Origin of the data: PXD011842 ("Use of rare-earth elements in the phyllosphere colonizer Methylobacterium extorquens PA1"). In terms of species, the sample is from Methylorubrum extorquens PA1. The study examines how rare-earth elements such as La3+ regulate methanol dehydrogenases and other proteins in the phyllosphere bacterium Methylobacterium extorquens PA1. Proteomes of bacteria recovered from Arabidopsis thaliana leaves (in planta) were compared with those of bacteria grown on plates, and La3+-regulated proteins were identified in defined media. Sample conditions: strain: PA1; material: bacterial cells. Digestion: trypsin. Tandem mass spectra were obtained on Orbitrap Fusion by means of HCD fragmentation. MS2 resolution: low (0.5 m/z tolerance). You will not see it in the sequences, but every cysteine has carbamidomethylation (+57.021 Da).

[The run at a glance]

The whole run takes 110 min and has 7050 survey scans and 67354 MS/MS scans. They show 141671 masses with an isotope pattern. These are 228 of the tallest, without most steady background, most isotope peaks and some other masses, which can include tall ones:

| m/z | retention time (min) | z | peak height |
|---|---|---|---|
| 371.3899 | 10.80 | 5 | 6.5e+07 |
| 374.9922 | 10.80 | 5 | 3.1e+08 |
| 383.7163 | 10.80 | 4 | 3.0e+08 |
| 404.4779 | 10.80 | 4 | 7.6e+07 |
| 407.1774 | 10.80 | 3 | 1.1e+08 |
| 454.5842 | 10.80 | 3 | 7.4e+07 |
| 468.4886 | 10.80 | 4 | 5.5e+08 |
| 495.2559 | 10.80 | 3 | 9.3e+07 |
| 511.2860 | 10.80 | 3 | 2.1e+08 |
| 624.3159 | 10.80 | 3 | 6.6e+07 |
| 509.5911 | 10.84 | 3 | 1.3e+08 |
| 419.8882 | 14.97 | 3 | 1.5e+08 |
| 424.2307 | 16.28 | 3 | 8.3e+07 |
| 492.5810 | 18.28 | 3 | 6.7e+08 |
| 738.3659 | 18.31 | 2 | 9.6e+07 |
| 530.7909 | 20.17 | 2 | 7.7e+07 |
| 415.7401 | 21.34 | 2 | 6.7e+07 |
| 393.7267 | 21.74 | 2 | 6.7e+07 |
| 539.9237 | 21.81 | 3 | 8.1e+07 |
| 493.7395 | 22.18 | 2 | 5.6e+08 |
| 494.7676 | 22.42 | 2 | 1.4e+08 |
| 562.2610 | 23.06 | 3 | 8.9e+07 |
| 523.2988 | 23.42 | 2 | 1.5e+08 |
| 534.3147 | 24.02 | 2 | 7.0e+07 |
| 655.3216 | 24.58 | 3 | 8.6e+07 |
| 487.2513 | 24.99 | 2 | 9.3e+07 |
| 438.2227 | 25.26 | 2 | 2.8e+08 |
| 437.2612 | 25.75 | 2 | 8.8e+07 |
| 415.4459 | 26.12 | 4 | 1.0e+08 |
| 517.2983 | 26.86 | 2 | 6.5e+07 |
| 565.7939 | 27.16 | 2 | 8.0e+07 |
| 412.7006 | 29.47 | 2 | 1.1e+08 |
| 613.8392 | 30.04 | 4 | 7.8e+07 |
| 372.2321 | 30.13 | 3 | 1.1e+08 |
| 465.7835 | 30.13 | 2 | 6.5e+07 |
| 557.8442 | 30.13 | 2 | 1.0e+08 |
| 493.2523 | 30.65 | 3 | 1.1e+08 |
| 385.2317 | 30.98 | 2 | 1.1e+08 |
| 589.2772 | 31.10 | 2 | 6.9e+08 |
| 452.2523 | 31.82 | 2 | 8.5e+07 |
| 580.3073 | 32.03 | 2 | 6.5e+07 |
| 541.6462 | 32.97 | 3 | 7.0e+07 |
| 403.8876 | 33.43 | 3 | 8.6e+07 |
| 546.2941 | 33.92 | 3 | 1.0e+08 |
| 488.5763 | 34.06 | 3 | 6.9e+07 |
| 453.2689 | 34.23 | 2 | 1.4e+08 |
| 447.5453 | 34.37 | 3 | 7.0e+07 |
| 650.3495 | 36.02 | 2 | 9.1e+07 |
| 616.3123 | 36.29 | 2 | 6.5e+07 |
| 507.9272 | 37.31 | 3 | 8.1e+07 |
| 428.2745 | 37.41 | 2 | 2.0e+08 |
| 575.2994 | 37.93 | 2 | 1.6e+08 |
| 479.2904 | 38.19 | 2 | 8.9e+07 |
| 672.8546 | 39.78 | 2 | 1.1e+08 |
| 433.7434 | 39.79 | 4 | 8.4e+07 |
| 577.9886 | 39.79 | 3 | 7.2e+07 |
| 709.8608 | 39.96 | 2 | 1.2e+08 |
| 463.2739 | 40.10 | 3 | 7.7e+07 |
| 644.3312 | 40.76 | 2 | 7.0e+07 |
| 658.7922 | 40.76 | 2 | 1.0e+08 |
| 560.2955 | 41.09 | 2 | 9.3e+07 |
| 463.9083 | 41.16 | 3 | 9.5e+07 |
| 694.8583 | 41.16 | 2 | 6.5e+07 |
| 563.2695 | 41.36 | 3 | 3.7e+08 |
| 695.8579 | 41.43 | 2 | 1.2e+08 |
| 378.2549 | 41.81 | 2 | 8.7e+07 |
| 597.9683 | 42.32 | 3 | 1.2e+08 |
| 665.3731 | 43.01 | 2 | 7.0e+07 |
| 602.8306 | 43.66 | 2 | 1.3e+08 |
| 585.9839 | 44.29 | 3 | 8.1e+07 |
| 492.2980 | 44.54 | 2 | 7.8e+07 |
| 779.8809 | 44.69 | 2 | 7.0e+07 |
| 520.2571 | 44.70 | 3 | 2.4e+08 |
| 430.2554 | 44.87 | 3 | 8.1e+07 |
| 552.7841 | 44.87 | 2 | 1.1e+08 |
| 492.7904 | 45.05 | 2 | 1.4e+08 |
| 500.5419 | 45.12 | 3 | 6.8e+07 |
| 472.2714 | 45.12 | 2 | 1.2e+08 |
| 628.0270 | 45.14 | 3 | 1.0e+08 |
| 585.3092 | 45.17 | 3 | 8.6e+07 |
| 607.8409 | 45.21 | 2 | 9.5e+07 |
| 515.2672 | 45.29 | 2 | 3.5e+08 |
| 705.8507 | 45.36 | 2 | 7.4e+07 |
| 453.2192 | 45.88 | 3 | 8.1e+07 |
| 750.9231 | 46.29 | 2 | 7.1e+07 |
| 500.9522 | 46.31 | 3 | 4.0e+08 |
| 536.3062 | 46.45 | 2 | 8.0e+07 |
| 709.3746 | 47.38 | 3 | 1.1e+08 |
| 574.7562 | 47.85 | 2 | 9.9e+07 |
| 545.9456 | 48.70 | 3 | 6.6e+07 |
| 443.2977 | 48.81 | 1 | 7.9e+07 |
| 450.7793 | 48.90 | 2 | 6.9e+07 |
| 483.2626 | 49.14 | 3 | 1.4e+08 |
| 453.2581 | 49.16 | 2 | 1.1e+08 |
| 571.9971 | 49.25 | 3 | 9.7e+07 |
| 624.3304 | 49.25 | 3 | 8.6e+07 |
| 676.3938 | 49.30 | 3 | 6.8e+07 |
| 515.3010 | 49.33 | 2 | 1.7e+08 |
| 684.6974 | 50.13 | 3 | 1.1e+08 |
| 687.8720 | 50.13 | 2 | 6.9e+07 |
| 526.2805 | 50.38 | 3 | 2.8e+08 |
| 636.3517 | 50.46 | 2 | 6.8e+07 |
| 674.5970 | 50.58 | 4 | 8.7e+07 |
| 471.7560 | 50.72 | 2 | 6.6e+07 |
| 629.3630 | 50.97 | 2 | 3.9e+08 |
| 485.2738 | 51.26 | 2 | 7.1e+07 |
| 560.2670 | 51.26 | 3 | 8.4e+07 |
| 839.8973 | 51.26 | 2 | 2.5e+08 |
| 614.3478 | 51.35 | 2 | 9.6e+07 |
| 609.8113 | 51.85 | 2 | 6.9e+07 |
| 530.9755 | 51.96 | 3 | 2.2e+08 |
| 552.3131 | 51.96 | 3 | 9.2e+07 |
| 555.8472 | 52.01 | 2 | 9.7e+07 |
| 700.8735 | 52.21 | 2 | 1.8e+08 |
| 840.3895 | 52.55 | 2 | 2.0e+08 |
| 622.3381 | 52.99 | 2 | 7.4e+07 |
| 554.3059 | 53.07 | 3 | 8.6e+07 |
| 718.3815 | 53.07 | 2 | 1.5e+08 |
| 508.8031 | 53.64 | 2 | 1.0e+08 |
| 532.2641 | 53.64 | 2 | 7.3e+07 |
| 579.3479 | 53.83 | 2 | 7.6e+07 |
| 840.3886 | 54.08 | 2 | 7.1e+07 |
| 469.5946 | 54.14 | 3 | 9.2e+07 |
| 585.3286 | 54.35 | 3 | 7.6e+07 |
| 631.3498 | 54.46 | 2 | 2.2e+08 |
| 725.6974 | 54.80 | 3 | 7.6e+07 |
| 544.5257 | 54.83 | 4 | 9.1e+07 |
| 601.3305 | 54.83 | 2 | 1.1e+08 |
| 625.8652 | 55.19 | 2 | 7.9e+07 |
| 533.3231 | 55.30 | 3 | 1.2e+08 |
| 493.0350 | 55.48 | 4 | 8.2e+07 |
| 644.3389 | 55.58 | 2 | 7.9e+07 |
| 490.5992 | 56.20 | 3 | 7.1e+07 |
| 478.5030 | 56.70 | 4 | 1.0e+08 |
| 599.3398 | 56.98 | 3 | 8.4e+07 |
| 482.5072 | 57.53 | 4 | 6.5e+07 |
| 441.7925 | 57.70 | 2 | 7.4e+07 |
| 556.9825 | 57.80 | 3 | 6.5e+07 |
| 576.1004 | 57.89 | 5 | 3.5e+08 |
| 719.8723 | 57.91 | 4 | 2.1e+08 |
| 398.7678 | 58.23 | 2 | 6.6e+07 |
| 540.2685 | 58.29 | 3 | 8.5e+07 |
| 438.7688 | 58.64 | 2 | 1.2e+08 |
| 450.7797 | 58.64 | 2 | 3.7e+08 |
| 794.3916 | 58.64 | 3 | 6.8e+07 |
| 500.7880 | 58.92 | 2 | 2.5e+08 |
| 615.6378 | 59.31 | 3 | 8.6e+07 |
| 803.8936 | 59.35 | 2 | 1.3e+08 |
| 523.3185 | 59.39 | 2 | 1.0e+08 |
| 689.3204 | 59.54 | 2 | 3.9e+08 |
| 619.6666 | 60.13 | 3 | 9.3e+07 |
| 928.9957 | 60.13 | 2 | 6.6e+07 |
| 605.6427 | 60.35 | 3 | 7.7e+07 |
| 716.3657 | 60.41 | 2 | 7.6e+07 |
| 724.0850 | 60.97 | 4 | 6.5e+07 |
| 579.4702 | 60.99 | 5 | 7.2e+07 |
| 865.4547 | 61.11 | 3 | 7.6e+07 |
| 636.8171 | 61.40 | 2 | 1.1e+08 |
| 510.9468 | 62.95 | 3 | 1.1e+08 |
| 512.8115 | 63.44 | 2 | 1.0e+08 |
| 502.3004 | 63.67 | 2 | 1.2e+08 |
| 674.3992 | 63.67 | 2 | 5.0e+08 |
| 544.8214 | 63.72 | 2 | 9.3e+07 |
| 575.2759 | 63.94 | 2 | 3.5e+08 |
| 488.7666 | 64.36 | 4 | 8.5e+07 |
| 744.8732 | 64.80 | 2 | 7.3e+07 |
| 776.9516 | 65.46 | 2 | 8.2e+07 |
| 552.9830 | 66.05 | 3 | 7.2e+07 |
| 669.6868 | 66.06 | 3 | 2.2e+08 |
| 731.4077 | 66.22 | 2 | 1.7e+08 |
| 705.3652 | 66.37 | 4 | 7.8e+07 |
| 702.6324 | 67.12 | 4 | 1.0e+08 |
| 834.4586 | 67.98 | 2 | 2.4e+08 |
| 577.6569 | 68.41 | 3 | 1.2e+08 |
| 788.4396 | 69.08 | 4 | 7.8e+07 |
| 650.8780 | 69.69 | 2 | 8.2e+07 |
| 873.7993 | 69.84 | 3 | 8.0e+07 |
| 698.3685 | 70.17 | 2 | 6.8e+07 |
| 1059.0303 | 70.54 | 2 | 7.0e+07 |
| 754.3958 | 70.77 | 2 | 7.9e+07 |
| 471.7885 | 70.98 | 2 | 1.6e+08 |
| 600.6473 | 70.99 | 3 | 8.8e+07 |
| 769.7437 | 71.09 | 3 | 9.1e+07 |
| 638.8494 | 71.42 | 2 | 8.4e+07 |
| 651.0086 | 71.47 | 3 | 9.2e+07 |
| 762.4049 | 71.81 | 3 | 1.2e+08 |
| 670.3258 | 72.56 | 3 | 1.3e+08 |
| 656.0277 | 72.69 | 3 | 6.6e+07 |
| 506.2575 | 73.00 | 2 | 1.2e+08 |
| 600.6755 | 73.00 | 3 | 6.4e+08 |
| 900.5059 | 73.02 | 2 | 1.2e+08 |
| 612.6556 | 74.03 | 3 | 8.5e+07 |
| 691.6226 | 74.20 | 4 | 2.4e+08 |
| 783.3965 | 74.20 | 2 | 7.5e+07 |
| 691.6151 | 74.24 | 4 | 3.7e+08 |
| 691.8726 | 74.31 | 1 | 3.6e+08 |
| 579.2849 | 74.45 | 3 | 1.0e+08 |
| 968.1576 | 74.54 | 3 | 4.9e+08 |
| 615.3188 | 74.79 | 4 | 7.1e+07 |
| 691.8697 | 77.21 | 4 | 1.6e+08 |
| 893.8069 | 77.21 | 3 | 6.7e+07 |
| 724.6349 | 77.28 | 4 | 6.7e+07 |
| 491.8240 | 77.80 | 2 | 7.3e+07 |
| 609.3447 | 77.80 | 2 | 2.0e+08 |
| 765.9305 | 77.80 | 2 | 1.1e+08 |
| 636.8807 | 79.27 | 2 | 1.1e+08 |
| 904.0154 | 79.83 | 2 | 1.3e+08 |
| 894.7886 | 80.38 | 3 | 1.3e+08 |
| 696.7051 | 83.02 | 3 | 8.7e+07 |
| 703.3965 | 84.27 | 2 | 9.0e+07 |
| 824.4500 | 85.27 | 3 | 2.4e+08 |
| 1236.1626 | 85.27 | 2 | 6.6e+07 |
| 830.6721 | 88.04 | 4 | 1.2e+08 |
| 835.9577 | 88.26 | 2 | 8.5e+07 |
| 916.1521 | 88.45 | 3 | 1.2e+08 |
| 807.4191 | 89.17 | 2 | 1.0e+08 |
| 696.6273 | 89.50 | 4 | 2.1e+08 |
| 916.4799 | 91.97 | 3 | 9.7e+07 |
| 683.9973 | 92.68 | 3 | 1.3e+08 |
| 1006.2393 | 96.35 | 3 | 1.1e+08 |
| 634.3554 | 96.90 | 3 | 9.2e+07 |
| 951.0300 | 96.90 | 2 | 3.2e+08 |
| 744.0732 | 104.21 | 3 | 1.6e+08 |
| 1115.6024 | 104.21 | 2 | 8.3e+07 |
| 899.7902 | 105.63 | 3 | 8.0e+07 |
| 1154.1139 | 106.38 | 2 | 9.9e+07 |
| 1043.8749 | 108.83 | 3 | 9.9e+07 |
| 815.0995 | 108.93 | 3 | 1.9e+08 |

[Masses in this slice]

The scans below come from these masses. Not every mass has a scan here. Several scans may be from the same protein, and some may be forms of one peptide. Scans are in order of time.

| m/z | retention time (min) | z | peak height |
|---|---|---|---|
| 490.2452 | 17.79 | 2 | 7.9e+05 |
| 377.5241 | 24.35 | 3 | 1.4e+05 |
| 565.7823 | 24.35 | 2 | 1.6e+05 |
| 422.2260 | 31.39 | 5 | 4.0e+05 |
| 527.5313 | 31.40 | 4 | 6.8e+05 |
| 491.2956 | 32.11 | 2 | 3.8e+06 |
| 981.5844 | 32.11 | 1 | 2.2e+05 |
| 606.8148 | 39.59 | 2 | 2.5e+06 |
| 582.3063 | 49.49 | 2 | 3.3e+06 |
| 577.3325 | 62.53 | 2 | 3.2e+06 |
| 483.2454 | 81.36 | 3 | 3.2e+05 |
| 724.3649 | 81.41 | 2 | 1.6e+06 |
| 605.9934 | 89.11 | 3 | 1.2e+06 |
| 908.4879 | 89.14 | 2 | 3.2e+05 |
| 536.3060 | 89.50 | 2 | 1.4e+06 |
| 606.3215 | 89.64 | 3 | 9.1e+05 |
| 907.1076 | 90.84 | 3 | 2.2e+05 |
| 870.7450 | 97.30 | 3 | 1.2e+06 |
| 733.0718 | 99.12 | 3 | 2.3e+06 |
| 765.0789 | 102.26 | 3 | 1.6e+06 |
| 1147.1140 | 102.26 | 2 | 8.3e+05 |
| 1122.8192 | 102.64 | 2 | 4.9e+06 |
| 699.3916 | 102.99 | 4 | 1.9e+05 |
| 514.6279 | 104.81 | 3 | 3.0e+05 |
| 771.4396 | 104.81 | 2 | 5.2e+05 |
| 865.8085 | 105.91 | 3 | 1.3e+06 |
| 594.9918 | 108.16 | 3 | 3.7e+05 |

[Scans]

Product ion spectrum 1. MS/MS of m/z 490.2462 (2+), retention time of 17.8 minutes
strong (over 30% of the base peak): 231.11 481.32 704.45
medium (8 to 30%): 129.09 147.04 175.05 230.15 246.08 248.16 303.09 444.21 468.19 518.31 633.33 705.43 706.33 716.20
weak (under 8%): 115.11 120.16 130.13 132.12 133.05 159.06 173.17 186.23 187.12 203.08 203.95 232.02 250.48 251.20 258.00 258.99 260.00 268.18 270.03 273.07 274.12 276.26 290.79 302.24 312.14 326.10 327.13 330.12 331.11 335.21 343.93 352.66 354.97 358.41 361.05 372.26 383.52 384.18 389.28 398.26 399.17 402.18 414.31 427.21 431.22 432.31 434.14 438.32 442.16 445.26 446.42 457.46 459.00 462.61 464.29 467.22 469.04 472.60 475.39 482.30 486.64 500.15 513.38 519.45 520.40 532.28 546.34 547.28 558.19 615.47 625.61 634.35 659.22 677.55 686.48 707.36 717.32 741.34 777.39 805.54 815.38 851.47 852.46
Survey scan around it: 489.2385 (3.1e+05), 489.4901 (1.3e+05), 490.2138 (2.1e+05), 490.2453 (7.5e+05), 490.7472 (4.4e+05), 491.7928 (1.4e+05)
Fragment assignments: 147.04 -> y1, 246.08 -> y2, 303.09 -> y3, 431.22 -> y4, 518.31 -> y5, 633.33 -> y6, 704.45 -> y7, 851.47 -> y8, 276.26 -> b2, 129.09 -> y1-H2O, 330.12 -> b3-NH3, 444.21 -> b4-H2O, 716.20 -> b7-H2O, 815.38 -> b8-H2O, 248.16 -> a2, 706.33 -> a7, 481.32 -> precursor-H2O 2+, 120.16 -> imm(F), 519.45 -> y5 iso1, 634.35 -> y6 iso1, 705.43 -> y7 iso1, 852.46 -> y8 iso1
Best match: QFADSQGVK, 0.99

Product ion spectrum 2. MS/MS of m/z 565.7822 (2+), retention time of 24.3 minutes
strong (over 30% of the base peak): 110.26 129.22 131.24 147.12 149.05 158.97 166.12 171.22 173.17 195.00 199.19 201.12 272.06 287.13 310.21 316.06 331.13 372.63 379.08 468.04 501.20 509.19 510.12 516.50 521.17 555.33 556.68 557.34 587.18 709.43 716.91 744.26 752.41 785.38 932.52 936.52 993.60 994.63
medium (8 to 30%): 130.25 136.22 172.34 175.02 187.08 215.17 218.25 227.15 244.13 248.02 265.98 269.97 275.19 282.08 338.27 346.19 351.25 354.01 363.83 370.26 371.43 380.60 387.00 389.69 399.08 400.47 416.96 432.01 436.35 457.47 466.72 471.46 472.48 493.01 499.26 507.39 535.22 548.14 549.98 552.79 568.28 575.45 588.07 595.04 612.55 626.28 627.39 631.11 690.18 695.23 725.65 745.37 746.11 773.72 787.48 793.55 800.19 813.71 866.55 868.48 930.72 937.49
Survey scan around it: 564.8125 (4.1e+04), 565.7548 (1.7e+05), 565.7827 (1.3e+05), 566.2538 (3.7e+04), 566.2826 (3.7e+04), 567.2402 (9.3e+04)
Fragment assignments: 175.02 -> y1, 338.27 -> y2, 695.23 -> y5, 752.41 -> y6, 936.52 -> y8, 993.60 -> y9, 195.00 -> b2, 265.98 -> b3, 379.08 -> b4, 436.35 -> b5, 535.22 -> b6, 793.55 -> b8, 248.02 -> b3-H2O, 351.25 -> a4, 556.68 -> precursor-H2O 2+, 136.22 -> imm(Y), 937.49 -> y8 iso1, 994.63 -> y9 iso1
Best match: HGALGVEEYR, 0.99

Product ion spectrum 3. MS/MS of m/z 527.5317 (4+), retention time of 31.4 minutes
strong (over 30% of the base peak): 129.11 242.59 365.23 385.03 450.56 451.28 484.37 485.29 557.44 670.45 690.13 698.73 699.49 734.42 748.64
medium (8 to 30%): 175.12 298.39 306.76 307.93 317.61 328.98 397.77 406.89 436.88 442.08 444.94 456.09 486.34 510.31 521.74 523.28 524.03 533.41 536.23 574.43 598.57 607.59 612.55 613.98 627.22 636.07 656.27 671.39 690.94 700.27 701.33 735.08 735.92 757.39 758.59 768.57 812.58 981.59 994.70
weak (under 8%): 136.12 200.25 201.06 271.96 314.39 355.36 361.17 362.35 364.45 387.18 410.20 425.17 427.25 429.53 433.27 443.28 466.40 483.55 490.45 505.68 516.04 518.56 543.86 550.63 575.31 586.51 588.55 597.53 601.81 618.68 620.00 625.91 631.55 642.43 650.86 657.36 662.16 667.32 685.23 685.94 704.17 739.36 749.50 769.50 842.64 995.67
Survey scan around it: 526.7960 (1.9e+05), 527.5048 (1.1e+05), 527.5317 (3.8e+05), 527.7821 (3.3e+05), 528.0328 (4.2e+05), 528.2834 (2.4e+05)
Fragment assignments: 175.12 -> y1, 387.18 -> y3, 484.37 -> y4, 242.59 -> y4 2+, 612.55 -> y5, 306.76 -> y5 2+, 768.57 -> y7, 385.03 -> y7 2+, 994.70 -> y9, 533.41 -> y10 2+, 690.13 -> y13 2+, 307.93 -> b4 2+, 365.23 -> b5 2+, 521.74 -> b8 2+, 557.44 -> b9 2+, 670.45 -> b11 2+, 698.73 -> b12 2+, 748.64 -> b13 2+, 812.58 -> b14 2+, 574.43 -> b15 3+, 607.59 -> b16 3+, 523.28 -> precursor-H2O 4+, 485.29 -> y4 iso1, 769.50 -> y7 iso1, 995.67 -> y9 iso1
Best match: WRDRDPSEAPEGVKPVIR, 0.99

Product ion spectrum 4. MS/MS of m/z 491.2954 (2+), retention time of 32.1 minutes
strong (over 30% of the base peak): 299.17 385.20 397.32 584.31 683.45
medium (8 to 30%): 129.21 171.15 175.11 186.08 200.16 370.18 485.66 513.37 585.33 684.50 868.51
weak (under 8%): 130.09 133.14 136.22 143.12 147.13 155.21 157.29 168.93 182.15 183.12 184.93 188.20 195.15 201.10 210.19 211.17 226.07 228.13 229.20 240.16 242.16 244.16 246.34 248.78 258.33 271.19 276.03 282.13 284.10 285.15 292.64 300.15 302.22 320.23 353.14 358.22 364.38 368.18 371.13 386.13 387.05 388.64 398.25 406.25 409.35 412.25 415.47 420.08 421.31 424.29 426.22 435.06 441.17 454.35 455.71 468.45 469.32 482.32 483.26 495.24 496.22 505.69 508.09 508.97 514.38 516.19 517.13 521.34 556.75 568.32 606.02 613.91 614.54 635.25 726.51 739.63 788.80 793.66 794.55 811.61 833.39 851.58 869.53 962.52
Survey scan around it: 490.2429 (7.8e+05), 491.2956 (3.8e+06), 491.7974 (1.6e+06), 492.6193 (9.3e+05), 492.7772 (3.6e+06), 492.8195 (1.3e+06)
Fragment assignments: 175.11 -> y1, 385.20 -> y3, 513.37 -> y4, 584.31 -> y5, 683.45 -> y6, 868.51 -> y8, 171.15 -> b2, 299.17 -> b3, 398.25 -> b4, 469.32 -> b5, 794.55 -> y7-NH3, 282.13 -> b3-NH3, 143.12 -> a2, 370.18 -> a4, 386.13 -> y3 iso1, 514.38 -> y4 iso1, 585.33 -> y5 iso1, 684.50 -> y6 iso1, 869.53 -> y8 iso1
Best match: LGQVAQPLR, 0.99

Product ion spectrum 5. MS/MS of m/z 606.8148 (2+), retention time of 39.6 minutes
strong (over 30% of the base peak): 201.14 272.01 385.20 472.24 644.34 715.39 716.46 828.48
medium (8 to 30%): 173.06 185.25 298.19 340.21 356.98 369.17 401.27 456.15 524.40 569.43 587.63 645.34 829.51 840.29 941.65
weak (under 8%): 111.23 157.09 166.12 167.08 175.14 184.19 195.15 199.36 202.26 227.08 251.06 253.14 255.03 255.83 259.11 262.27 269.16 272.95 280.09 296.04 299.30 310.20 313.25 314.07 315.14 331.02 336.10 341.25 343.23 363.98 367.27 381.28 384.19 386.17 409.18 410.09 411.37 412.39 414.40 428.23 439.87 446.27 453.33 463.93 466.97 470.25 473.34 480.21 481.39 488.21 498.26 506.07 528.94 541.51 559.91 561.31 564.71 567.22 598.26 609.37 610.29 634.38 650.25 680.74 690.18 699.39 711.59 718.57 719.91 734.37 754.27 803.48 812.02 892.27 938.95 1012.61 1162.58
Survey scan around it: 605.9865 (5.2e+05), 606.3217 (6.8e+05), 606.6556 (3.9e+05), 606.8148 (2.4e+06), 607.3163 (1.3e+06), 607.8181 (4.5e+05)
Fragment assignments: 175.14 -> y1, 401.27 -> y3, 472.24 -> y4, 644.34 -> y6, 715.39 -> y7, 828.48 -> y8, 941.65 -> y9, 1012.61 -> y10, 201.14 -> b2, 272.01 -> b3, 385.20 -> b4, 498.26 -> b5, 569.43 -> b6, 367.27 -> b4-H2O, 173.06 -> a2, 470.25 -> a5, 386.17 -> b4 iso1, 473.34 -> y4 iso1, 645.34 -> y6 iso1, 716.46 -> y7 iso1, 829.51 -> y8 iso1
Best match: AEALLAGDAPER, 0.99

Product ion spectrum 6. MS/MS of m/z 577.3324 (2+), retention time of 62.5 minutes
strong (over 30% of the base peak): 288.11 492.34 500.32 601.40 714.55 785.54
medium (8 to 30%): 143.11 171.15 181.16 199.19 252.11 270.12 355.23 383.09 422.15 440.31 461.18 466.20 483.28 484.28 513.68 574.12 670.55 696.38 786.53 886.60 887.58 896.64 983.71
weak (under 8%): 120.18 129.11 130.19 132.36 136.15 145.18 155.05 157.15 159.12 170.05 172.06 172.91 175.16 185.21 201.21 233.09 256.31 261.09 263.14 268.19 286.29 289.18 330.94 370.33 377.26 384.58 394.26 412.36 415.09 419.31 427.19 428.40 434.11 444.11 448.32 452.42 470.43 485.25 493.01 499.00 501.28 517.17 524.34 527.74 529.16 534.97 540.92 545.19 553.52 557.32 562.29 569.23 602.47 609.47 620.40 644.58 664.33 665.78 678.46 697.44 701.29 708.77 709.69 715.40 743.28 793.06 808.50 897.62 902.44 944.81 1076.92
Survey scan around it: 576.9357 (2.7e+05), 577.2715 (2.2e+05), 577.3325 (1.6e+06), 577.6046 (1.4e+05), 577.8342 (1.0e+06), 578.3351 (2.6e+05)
Fragment assignments: 175.16 -> y1, 288.11 -> y2, 500.32 -> y4, 601.40 -> y5, 714.55 -> y6, 785.54 -> y7, 886.60 -> y8, 983.71 -> y9, 492.34 -> y9 2+, 171.15 -> b2, 268.19 -> b3, 440.31 -> b5, 553.52 -> b6, 157.15 -> y1-H2O, 483.28 -> y4-NH3, 696.38 -> y6-H2O, 143.11 -> a2, 412.36 -> a5, 501.28 -> y4 iso1, 602.47 -> y5 iso1, 715.40 -> y6 iso1, 786.53 -> y7 iso1, 887.58 -> y8 iso1
Best match: GLPTALTPDLR, 0.99

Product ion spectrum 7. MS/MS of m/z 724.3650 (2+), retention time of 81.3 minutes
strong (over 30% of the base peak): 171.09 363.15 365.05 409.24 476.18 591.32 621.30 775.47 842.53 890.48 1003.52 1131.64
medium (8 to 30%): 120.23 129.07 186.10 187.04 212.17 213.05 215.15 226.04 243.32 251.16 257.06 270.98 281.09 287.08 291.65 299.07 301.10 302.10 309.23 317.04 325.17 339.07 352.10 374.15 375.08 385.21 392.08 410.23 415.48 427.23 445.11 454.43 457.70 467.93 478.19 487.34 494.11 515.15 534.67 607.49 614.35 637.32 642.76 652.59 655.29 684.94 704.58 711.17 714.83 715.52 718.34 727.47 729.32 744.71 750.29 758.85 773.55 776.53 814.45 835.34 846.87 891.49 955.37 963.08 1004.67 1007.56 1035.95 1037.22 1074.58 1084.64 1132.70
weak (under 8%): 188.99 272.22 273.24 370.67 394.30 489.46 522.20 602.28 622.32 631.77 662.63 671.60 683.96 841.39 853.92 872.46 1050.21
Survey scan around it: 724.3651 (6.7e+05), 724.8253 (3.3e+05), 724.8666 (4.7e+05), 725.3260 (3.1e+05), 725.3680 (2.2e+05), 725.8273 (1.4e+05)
Fragment assignments: 363.15 -> y3, 478.19 -> y4, 591.32 -> y5, 775.47 -> y7, 890.48 -> y8, 1003.52 -> y9, 1074.58 -> y10, 1131.64 -> y11, 188.99 -> b2, 317.04 -> b3, 374.15 -> b4, 445.11 -> b5, 872.46 -> y8-H2O, 171.09 -> b2-H2O, 299.07 -> b3-H2O, 427.23 -> b5-H2O, 655.29 -> b7-H2O, 715.52 -> precursor-H2O 2+, 776.53 -> y7 iso1, 891.49 -> y8 iso1, 1004.67 -> y9 iso1, 1132.70 -> y11 iso1
Best match: STQGAIDAILDGMR, 0.99

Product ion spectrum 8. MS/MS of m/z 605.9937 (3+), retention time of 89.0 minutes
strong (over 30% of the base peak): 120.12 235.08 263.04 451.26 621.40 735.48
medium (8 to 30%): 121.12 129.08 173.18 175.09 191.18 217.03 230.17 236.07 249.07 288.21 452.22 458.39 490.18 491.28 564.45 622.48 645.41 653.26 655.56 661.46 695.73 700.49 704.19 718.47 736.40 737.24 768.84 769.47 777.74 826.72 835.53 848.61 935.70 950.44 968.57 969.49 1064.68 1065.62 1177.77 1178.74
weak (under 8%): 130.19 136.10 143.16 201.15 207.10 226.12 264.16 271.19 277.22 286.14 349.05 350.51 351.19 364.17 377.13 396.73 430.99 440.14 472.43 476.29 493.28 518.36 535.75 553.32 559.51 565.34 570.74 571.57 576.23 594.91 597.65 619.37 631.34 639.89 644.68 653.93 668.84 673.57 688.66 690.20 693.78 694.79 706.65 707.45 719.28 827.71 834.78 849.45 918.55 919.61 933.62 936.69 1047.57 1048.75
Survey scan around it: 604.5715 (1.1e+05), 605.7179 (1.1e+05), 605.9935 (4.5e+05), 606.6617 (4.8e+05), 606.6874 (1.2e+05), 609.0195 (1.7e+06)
Fragment assignments: 175.09 -> y1, 288.21 -> y2, 451.26 -> y3, 226.12 -> y3 2+, 564.45 -> y4, 621.40 -> y5, 735.48 -> y6, 848.61 -> y7, 1064.68 -> y9, 1177.77 -> y10, 653.26 -> y11 2+, 704.19 -> y12 2+, 777.74 -> y13 2+, 263.04 -> b2, 968.57 -> b8, 271.19 -> y2-NH3, 718.47 -> y6-NH3, 918.55 -> y8-NH3, 1047.57 -> y9-NH3, 493.28 -> b4-H2O, 950.44 -> b8-H2O, 235.08 -> a2, 120.12 -> imm(F), 136.10 -> imm(Y), 452.22 -> y3 iso1, 565.34 -> y4 iso1, 622.48 -> y5 iso1, 719.28 -> y6-NH3 iso1, 736.40 -> y6 iso1, 1048.75 -> y9-NH3 iso1, 1178.74 -> y10 iso1
Best match: FDFTKLESLNGLYIR, 0.99

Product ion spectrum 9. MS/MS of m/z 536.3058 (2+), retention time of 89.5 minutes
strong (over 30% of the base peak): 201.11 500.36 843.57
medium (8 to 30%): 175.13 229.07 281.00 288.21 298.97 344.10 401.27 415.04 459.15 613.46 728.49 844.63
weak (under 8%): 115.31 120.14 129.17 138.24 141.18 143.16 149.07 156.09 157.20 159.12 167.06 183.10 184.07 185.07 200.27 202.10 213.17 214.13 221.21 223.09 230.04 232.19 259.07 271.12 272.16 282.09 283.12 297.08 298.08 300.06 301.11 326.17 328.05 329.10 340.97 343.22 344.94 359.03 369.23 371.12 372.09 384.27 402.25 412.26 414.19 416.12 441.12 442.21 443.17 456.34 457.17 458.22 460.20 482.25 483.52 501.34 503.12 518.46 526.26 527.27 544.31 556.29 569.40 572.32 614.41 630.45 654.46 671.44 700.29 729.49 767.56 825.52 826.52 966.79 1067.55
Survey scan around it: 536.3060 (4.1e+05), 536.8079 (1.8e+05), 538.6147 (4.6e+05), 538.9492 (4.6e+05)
Fragment assignments: 175.13 -> y1, 288.21 -> y2, 401.27 -> y3, 500.36 -> y4, 613.46 -> y5, 728.49 -> y6, 843.57 -> y7, 229.07 -> b2, 344.10 -> b3, 459.15 -> b4, 572.32 -> b5, 271.12 -> y2-NH3, 825.52 -> y7-H2O, 326.17 -> b3-H2O, 441.12 -> b4-H2O, 201.11 -> a2, 544.31 -> a5, 402.25 -> y3 iso1, 442.21 -> b4-H2O iso1, 460.20 -> b4 iso1, 501.34 -> y4 iso1, 614.41 -> y5 iso1, 729.49 -> y6 iso1, 844.63 -> y7 iso1
Best match: DLDDLVLLR, 0.99

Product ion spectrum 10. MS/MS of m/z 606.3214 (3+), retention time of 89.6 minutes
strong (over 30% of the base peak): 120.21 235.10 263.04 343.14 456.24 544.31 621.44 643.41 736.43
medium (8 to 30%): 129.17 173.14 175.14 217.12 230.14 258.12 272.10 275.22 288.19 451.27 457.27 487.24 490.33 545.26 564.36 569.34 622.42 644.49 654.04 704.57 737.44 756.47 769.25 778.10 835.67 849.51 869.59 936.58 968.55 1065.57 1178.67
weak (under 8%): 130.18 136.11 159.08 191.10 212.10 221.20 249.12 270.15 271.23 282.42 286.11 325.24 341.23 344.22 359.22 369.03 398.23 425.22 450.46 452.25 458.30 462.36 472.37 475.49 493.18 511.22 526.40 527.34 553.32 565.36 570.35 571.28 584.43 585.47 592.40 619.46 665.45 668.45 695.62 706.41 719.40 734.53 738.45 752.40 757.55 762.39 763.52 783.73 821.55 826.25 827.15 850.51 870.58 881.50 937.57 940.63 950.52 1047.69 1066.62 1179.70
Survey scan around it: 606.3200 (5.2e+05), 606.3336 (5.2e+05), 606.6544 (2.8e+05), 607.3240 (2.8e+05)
Against scan 8, this peptide measures about 0.98 Da heavier. Shared peaks include scan 8's b8, y1, y2, y3, y4, y5, y12 2+ and y13 2+.
Fragment assignments: 175.14 -> y1, 288.19 -> y2, 451.27 -> y3, 564.36 -> y4, 621.44 -> y5, 736.43 -> y6, 849.51 -> y7, 936.58 -> y8, 1065.57 -> y9, 1178.67 -> y10, 654.04 -> y11 2+, 704.57 -> y12 2+, 778.10 -> y13 2+, 835.67 -> y14 2+, 263.04 -> b2, 511.22 -> b4, 752.40 -> b6, 881.50 -> b7, 968.55 -> b8, 271.23 -> y2-NH3, 719.40 -> y6-NH3, 950.52 -> b8-H2O, 756.47 -> b13-H2O 2+, 235.10 -> a2, 120.21 -> imm(F), 136.11 -> imm(Y), 452.25 -> y3 iso1, 565.36 -> y4 iso1, 622.42 -> y5 iso1, 737.44 -> y6 iso1, 850.51 -> y7 iso1, 937.57 -> y8 iso1, 1066.62 -> y9 iso1, 1179.70 -> y10 iso1
Best match: FDFTKLESLN(deam)GLYIR, 0.98

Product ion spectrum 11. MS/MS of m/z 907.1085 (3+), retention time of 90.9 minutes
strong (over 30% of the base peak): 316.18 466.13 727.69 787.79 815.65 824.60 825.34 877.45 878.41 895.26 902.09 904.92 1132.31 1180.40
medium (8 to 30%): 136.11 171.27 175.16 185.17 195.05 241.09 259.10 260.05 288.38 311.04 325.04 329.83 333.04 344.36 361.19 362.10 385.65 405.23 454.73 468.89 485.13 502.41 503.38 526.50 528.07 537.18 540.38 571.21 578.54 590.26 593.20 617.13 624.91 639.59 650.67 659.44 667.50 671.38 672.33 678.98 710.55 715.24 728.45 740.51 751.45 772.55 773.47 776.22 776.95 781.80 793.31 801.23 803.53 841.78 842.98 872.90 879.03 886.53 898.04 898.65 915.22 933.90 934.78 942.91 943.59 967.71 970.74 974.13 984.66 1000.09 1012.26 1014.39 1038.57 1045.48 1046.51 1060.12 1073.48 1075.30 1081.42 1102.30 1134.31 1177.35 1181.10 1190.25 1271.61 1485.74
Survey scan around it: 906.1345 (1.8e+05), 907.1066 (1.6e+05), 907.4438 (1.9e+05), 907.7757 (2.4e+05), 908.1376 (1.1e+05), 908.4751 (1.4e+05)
Fragment assignments: 175.16 -> y1, 288.38 -> y2, 772.55 -> y7, 578.54 -> y10 2+, 877.45 -> y16 2+, 933.90 -> y17 2+, 1081.42 -> y19 2+, 1180.40 -> y21 2+, 361.19 -> b4, 825.34 -> a8, 136.11 -> imm(Y)
Best match: SDGTPTYMLAVVVDDHDMGVTQVIR, 0.90

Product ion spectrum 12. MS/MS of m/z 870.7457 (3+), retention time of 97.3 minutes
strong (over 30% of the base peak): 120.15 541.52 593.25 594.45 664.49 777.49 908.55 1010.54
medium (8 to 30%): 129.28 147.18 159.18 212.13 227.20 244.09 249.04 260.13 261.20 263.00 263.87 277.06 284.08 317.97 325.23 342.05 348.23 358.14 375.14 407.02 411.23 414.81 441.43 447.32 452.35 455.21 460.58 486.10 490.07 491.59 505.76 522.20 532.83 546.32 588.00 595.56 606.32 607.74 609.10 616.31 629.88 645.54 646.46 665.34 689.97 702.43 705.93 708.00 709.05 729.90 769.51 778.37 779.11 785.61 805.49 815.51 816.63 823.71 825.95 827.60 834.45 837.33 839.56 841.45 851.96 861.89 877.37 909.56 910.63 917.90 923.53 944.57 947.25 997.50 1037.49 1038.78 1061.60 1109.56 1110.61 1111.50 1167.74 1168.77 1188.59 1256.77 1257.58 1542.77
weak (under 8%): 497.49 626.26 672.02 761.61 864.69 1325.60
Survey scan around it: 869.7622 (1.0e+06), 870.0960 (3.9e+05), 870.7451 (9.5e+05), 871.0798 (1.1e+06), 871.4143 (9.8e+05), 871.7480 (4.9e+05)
Fragment assignments: 147.18 -> y1, 260.13 -> y2, 375.14 -> y3, 522.20 -> y4, 593.25 -> y5, 664.49 -> y6, 777.49 -> y7, 908.55 -> y8, 1037.49 -> y9, 441.43 -> b8 2+, 1010.54 -> b9, 505.76 -> b9 2+, 1109.56 -> b10, 1256.77 -> b11, 851.96 -> b15 2+, 626.26 -> y11-NH3 2+, 1325.60 -> b12-H2O, 120.15 -> imm(F), 159.18 -> imm(W), 665.34 -> y6 iso1, 778.37 -> y7 iso1, 909.56 -> y8 iso1, 1110.61 -> b10 iso1
Best match: LGWSHGDQEVFSTEEMIAAFDLK, 0.99

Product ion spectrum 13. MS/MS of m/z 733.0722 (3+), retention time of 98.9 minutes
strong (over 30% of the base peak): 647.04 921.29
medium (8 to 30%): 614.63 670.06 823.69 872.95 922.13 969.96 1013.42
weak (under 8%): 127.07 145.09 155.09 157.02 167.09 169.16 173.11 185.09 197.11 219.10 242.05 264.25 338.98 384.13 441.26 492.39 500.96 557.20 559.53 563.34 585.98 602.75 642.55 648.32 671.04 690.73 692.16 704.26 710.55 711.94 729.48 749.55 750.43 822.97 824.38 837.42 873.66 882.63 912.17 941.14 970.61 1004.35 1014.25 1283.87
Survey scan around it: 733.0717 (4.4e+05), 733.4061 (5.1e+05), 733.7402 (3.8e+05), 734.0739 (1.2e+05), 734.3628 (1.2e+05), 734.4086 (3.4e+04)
Fragment assignments: 585.98 -> y11 2+, 642.55 -> y12 2+, 692.16 -> y13 2+, 749.55 -> y14 2+, 822.97 -> y15 2+, 872.95 -> y16 2+, 921.29 -> y17 2+, 614.63 -> y17 3+, 969.96 -> y18 2+, 1013.42 -> y19 2+, 173.11 -> b2, 157.02 -> y1-H2O, 242.05 -> b3-H2O, 145.09 -> a2, 647.04 -> y18 3+ or b13-H2O 2+, 670.06 -> y19-H2O 3+ or y19-NH3 3+
Best match: ATSPPVFDVLAVLGRDEALAR, 0.99

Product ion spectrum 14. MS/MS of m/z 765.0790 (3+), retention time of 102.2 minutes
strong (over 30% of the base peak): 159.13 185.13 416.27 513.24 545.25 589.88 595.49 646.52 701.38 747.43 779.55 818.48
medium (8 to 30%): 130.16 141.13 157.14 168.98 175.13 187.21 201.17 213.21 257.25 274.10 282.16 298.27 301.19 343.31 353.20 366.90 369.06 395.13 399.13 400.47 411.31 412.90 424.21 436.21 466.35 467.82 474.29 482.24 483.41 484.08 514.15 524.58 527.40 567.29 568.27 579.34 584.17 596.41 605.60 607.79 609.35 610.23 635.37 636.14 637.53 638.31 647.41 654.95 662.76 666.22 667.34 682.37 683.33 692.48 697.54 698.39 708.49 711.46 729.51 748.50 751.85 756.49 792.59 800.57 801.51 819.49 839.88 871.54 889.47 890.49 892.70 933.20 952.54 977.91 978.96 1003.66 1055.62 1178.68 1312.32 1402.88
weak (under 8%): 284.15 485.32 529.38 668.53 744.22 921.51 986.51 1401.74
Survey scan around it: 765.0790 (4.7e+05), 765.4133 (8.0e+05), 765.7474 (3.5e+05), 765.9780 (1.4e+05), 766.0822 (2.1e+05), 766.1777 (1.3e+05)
Fragment assignments: 175.13 -> y1, 274.10 -> y2, 416.27 -> y4, 545.25 -> y5, 747.43 -> y7, 818.48 -> y8, 889.47 -> y9, 1003.66 -> y10, 595.49 -> y11 2+, 1401.74 -> y13, 701.38 -> y13 2+, 185.13 -> b2, 298.27 -> b3, 466.35 -> b5, 579.34 -> b6, 708.49 -> b7, 779.55 -> b8, 892.70 -> b9, 871.54 -> y9-H2O, 986.51 -> y10-NH3, 157.14 -> a2 or y1-H2O, 729.51 -> b14-H2O 2+ or y7-H2O, 159.13 -> imm(W), 748.50 -> y7 iso1, 819.49 -> y8 iso1, 890.49 -> y9 iso1
Best match: ALLPALEALPDWNAATTEAAVR, 0.99

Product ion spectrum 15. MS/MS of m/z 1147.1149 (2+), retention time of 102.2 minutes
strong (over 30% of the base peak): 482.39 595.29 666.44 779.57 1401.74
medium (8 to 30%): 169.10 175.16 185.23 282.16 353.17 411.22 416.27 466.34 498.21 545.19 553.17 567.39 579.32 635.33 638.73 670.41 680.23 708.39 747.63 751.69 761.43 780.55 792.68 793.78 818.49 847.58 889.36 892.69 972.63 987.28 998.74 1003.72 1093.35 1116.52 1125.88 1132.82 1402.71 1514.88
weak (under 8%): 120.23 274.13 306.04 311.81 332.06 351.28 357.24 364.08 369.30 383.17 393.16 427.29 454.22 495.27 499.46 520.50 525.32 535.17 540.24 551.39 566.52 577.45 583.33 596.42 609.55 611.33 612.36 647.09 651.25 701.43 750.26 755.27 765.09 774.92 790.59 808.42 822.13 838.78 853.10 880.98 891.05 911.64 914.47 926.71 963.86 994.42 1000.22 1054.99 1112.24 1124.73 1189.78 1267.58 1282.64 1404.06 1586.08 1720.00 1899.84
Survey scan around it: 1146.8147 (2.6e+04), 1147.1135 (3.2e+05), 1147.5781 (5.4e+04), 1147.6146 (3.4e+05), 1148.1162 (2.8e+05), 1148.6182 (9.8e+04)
Same neutral mass as scan 14, at another charge and at about the same time. Recurring here: scan 14's y5, y7, y8, y9, y10, y11 2+, y13 and y13 2+.
Fragment assignments: 175.16 -> y1, 274.13 -> y2, 416.27 -> y4, 545.19 -> y5, 747.63 -> y7, 818.49 -> y8, 889.36 -> y9, 1003.72 -> y10, 1189.78 -> y11, 595.29 -> y11 2+, 1401.74 -> y13, 701.43 -> y13 2+, 1514.88 -> y14, 793.78 -> y15 2+, 914.47 -> y17 2+, 998.74 -> y19 2+, 185.23 -> b2, 466.34 -> b5, 579.32 -> b6, 708.39 -> b7, 779.57 -> b8, 892.69 -> b9, 761.43 -> b8-H2O, 972.63 -> b10-NH3, 551.39 -> a6, 751.69 -> a8, 780.55 -> b8 iso1, 1402.71 -> y13 iso1
Best match: ALLPALEALPDWNAATTEAAVR, 0.98

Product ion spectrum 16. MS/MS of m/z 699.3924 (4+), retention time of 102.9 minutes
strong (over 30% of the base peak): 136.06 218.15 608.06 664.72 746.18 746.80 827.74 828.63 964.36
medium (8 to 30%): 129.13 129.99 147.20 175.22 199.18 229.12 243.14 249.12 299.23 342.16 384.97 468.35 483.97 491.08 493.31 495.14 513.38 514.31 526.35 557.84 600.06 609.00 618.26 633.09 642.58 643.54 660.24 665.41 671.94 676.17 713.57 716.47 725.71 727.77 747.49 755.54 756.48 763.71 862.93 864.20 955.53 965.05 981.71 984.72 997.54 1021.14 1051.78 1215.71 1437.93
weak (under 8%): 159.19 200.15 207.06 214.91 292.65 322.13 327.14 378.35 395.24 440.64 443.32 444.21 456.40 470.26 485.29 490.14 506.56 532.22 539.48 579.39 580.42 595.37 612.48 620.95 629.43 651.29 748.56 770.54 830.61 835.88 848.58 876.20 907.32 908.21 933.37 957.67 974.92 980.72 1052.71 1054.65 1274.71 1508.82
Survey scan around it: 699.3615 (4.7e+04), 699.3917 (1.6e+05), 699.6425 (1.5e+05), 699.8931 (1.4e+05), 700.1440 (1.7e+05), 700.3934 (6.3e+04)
Fragment assignments: 147.20 -> y1, 218.15 -> y2, 980.72 -> y9, 491.08 -> y9 2+, 1051.78 -> y10, 526.35 -> y10 2+, 608.06 -> y11 2+, 664.72 -> y12 2+, 746.18 -> y13 2+, 827.74 -> y14 2+, 862.93 -> y15 2+, 964.36 -> y17 2+, 513.38 -> b5, 642.58 -> b6, 755.54 -> b7, 378.35 -> b7 2+, 908.21 -> b16 2+, 129.13 -> y1-H2O, 612.48 -> y6-H2O, 136.06 -> imm(Y), 514.31 -> b5 iso1, 756.48 -> b7 iso1
Best match: AKTLVELLDSAYYLYAPRPLALDAK, 0.99

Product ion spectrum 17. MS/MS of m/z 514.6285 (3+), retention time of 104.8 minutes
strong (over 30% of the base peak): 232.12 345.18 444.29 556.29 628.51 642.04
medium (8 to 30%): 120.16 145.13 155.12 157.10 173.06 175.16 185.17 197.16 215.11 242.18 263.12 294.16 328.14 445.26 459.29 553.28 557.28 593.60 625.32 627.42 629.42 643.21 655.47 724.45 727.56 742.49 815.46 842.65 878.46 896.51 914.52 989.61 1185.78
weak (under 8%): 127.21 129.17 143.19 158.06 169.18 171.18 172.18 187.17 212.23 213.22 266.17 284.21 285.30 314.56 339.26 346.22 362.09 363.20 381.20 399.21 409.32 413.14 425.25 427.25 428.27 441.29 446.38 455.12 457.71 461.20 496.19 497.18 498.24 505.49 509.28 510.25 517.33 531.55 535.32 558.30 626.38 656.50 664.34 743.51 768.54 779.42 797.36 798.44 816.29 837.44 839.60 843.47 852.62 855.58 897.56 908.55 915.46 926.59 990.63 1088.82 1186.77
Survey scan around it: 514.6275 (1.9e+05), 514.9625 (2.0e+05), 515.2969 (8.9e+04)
Relative to scan 13, this peptide measures about 655.33 Da lighter. The peaks in common include scan 13's b2. Moved by the same mass, divided by the ion's charge: scan 13's y17 2+ to 593.60 (y11 2+ here), y18 2+ to 642.04 (y12 2+ here).
Fragment assignments: 175.16 -> y1, 232.12 -> y2, 345.18 -> y3, 444.29 -> y4, 628.51 -> y6, 727.56 -> y7, 842.65 -> y8, 989.61 -> y9, 1088.82 -> y10, 1185.78 -> y11, 593.60 -> y11 2+, 642.04 -> y12 2+, 173.06 -> b2, 553.28 -> b6, 815.46 -> b8, 914.52 -> b9, 457.71 -> b9 2+, 157.10 -> y1-H2O, 215.11 -> y2-NH3, 328.14 -> y3-NH3, 427.25 -> y4-NH3, 155.12 -> b2-H2O, 242.18 -> b3-H2O, 535.32 -> b6-H2O, 797.36 -> b8-H2O, 896.51 -> b9-H2O, 145.13 -> a2, 120.16 -> imm(F), 445.26 -> y4 iso1, 629.42 -> y6 iso1, 798.44 -> b8-H2O iso1, 816.29 -> b8 iso1, 843.47 -> y8 iso1, 897.56 -> b9-H2O iso1, 915.46 -> b9 iso1, 990.63 -> y9 iso1, 1186.77 -> y11 iso1
Best match: ATSPPVFDVLAVLGR, 0.99

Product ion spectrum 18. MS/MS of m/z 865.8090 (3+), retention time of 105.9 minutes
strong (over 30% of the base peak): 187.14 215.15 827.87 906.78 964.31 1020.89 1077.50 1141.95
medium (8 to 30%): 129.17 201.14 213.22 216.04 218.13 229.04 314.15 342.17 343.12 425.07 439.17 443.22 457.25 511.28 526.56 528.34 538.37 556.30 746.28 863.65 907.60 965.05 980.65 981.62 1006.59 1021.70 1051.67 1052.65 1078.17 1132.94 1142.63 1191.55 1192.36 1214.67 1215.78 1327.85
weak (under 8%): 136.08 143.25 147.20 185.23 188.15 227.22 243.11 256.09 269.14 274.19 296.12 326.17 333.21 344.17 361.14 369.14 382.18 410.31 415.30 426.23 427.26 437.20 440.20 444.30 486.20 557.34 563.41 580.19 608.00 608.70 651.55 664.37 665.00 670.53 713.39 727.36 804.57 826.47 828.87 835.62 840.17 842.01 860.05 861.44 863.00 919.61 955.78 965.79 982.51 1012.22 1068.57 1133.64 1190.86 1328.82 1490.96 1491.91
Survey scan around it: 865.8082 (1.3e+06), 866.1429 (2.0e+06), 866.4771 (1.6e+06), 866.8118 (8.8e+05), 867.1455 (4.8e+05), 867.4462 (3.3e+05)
Relative to scan 16, the neutral mass is about 199.14 Da lighter. The peaks in common include scan 16's y10, y10 2+, y11 2+, y12 2+, y13 2+, y14 2+, y15 2+ and y17 2+. Shifted by that mass: scan 16's b5 to 314.15 (b3 here), b6 to 443.22 (b4 here), b7 to 556.30 (b5 here).
Fragment assignments: 147.20 -> y1, 218.13 -> y2, 333.21 -> y3, 727.36 -> y7, 980.65 -> y9, 1051.67 -> y10, 526.56 -> y10 2+, 1214.67 -> y11, 608.00 -> y11 2+, 1327.85 -> y12, 664.37 -> y12 2+, 1490.96 -> y13, 746.28 -> y13 2+, 827.87 -> y14 2+, 863.00 -> y15 2+, 906.78 -> y16 2+, 964.31 -> y17 2+, 1020.89 -> y18 2+, 1077.50 -> y19 2+, 1141.95 -> y20 2+, 1191.55 -> y21 2+, 215.15 -> b2, 314.15 -> b3, 443.22 -> b4, 556.30 -> b5, 129.17 -> y1-H2O, 201.14 -> y2-NH3, 296.12 -> b3-H2O, 538.37 -> b5-H2O, 187.14 -> a2, 528.34 -> a5, 136.08 -> imm(Y), 444.30 -> b4 iso1, 557.34 -> b5 iso1, 981.62 -> y9 iso1, 1052.65 -> y10 iso1, 1215.78 -> y11 iso1, 1328.82 -> y12 iso1
Best match: TLVELLDSAYYLYAPRPLALDAK, 0.99

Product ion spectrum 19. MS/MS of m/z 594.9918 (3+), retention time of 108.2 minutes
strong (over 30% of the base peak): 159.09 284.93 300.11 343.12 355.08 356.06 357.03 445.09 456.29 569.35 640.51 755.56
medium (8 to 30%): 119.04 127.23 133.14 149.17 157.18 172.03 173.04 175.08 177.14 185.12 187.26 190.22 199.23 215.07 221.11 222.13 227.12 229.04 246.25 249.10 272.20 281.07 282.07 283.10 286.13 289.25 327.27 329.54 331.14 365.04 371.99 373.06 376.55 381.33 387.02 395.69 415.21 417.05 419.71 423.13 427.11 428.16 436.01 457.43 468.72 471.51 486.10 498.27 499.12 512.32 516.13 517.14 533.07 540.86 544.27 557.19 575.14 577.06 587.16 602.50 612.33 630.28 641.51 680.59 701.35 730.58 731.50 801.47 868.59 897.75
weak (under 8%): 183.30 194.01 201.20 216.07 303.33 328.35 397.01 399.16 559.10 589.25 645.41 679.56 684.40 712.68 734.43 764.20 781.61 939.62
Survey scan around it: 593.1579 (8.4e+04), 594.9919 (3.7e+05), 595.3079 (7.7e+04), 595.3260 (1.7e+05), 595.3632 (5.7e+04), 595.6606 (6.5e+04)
Fragment assignments: 175.08 -> y1, 246.25 -> y2, 343.12 -> y3, 456.29 -> y4, 569.35 -> y5, 640.51 -> y6, 755.56 -> y7, 868.59 -> y8, 939.62 -> y9, 331.14 -> b4, 630.28 -> b7, 612.33 -> b7-H2O, 589.25 -> precursor-H2O 3+, 457.43 -> y4 iso1, 641.51 -> y6 iso1
Best match: GSADSVLVDAIDAILPAR, 0.99

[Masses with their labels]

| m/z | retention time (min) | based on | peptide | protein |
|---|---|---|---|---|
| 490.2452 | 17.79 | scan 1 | QFADSQGVK | gltX1 |
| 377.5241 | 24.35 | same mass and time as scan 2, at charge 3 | HGALGVEEYR | gltX1 |
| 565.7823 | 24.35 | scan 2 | HGALGVEEYR | gltX1 |
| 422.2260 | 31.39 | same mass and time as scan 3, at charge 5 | WRDRDPSEAPEGVKPVIR | gltX1 |
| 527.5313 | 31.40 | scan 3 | WRDRDPSEAPEGVKPVIR | gltX1 |
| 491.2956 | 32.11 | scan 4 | LGQVAQPLR | gltX1 |
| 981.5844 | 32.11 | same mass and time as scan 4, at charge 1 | LGQVAQPLR | gltX1 |
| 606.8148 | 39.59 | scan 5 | AEALLAGDAPER | gltX1 |
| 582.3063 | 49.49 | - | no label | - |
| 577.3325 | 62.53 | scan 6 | GLPTALTPDLR | gltX1 |
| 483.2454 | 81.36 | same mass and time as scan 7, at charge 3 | STQGAIDAILDGMR | gltX1 |
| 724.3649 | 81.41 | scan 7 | STQGAIDAILDGMR | gltX1 |
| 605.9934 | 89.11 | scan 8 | FDFTKLESLNGLYIR | gltX1 |
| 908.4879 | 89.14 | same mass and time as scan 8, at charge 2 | FDFTKLESLNGLYIR | gltX1 |
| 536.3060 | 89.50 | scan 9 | DLDDLVLLR | gltX1 |
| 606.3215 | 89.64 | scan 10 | FDFTKLESLN(deam)GLYIR | gltX1 |
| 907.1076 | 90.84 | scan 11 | SDGTPTYMLAVVVDDHDMGVTQVIR | gltX1 |
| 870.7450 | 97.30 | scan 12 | LGWSHGDQEVFSTEEMIAAFDLK | gltX1 |
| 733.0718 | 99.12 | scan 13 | ATSPPVFDVLAVLGRDEALAR | gltX1 |
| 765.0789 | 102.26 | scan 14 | ALLPALEALPDWNAATTEAAVR | gltX1 |
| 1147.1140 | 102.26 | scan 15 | ALLPALEALPDWNAATTEAAVR | gltX1 |
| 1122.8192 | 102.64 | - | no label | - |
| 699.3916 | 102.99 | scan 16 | AKTLVELLDSAYYLYAPRPLALDAK | gltX1 |
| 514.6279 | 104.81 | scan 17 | ATSPPVFDVLAVLGR | gltX1 |
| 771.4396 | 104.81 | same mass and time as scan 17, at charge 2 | ATSPPVFDVLAVLGR | gltX1 |
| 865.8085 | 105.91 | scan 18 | TLVELLDSAYYLYAPRPLALDAK | gltX1 |
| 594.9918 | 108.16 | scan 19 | GSADSVLVDAIDAILPAR | gltX1 |

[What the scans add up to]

- Scans 1, 2, 3, 4, 5, 6, 7, 8, 9, 10, 11, 12, 13, 14, 15, 16, 17, 18 and 19: 17 peptides of Glutamate--tRNA ligase 1 (gltX1, A9W910, Methylorubrum extorquens). These scans cover residues 51-64, 127-144, 169-202, 245-254, 270-292, 301-333, 338-348, 362-398, 401-440 and 447-467 of its 474 residues.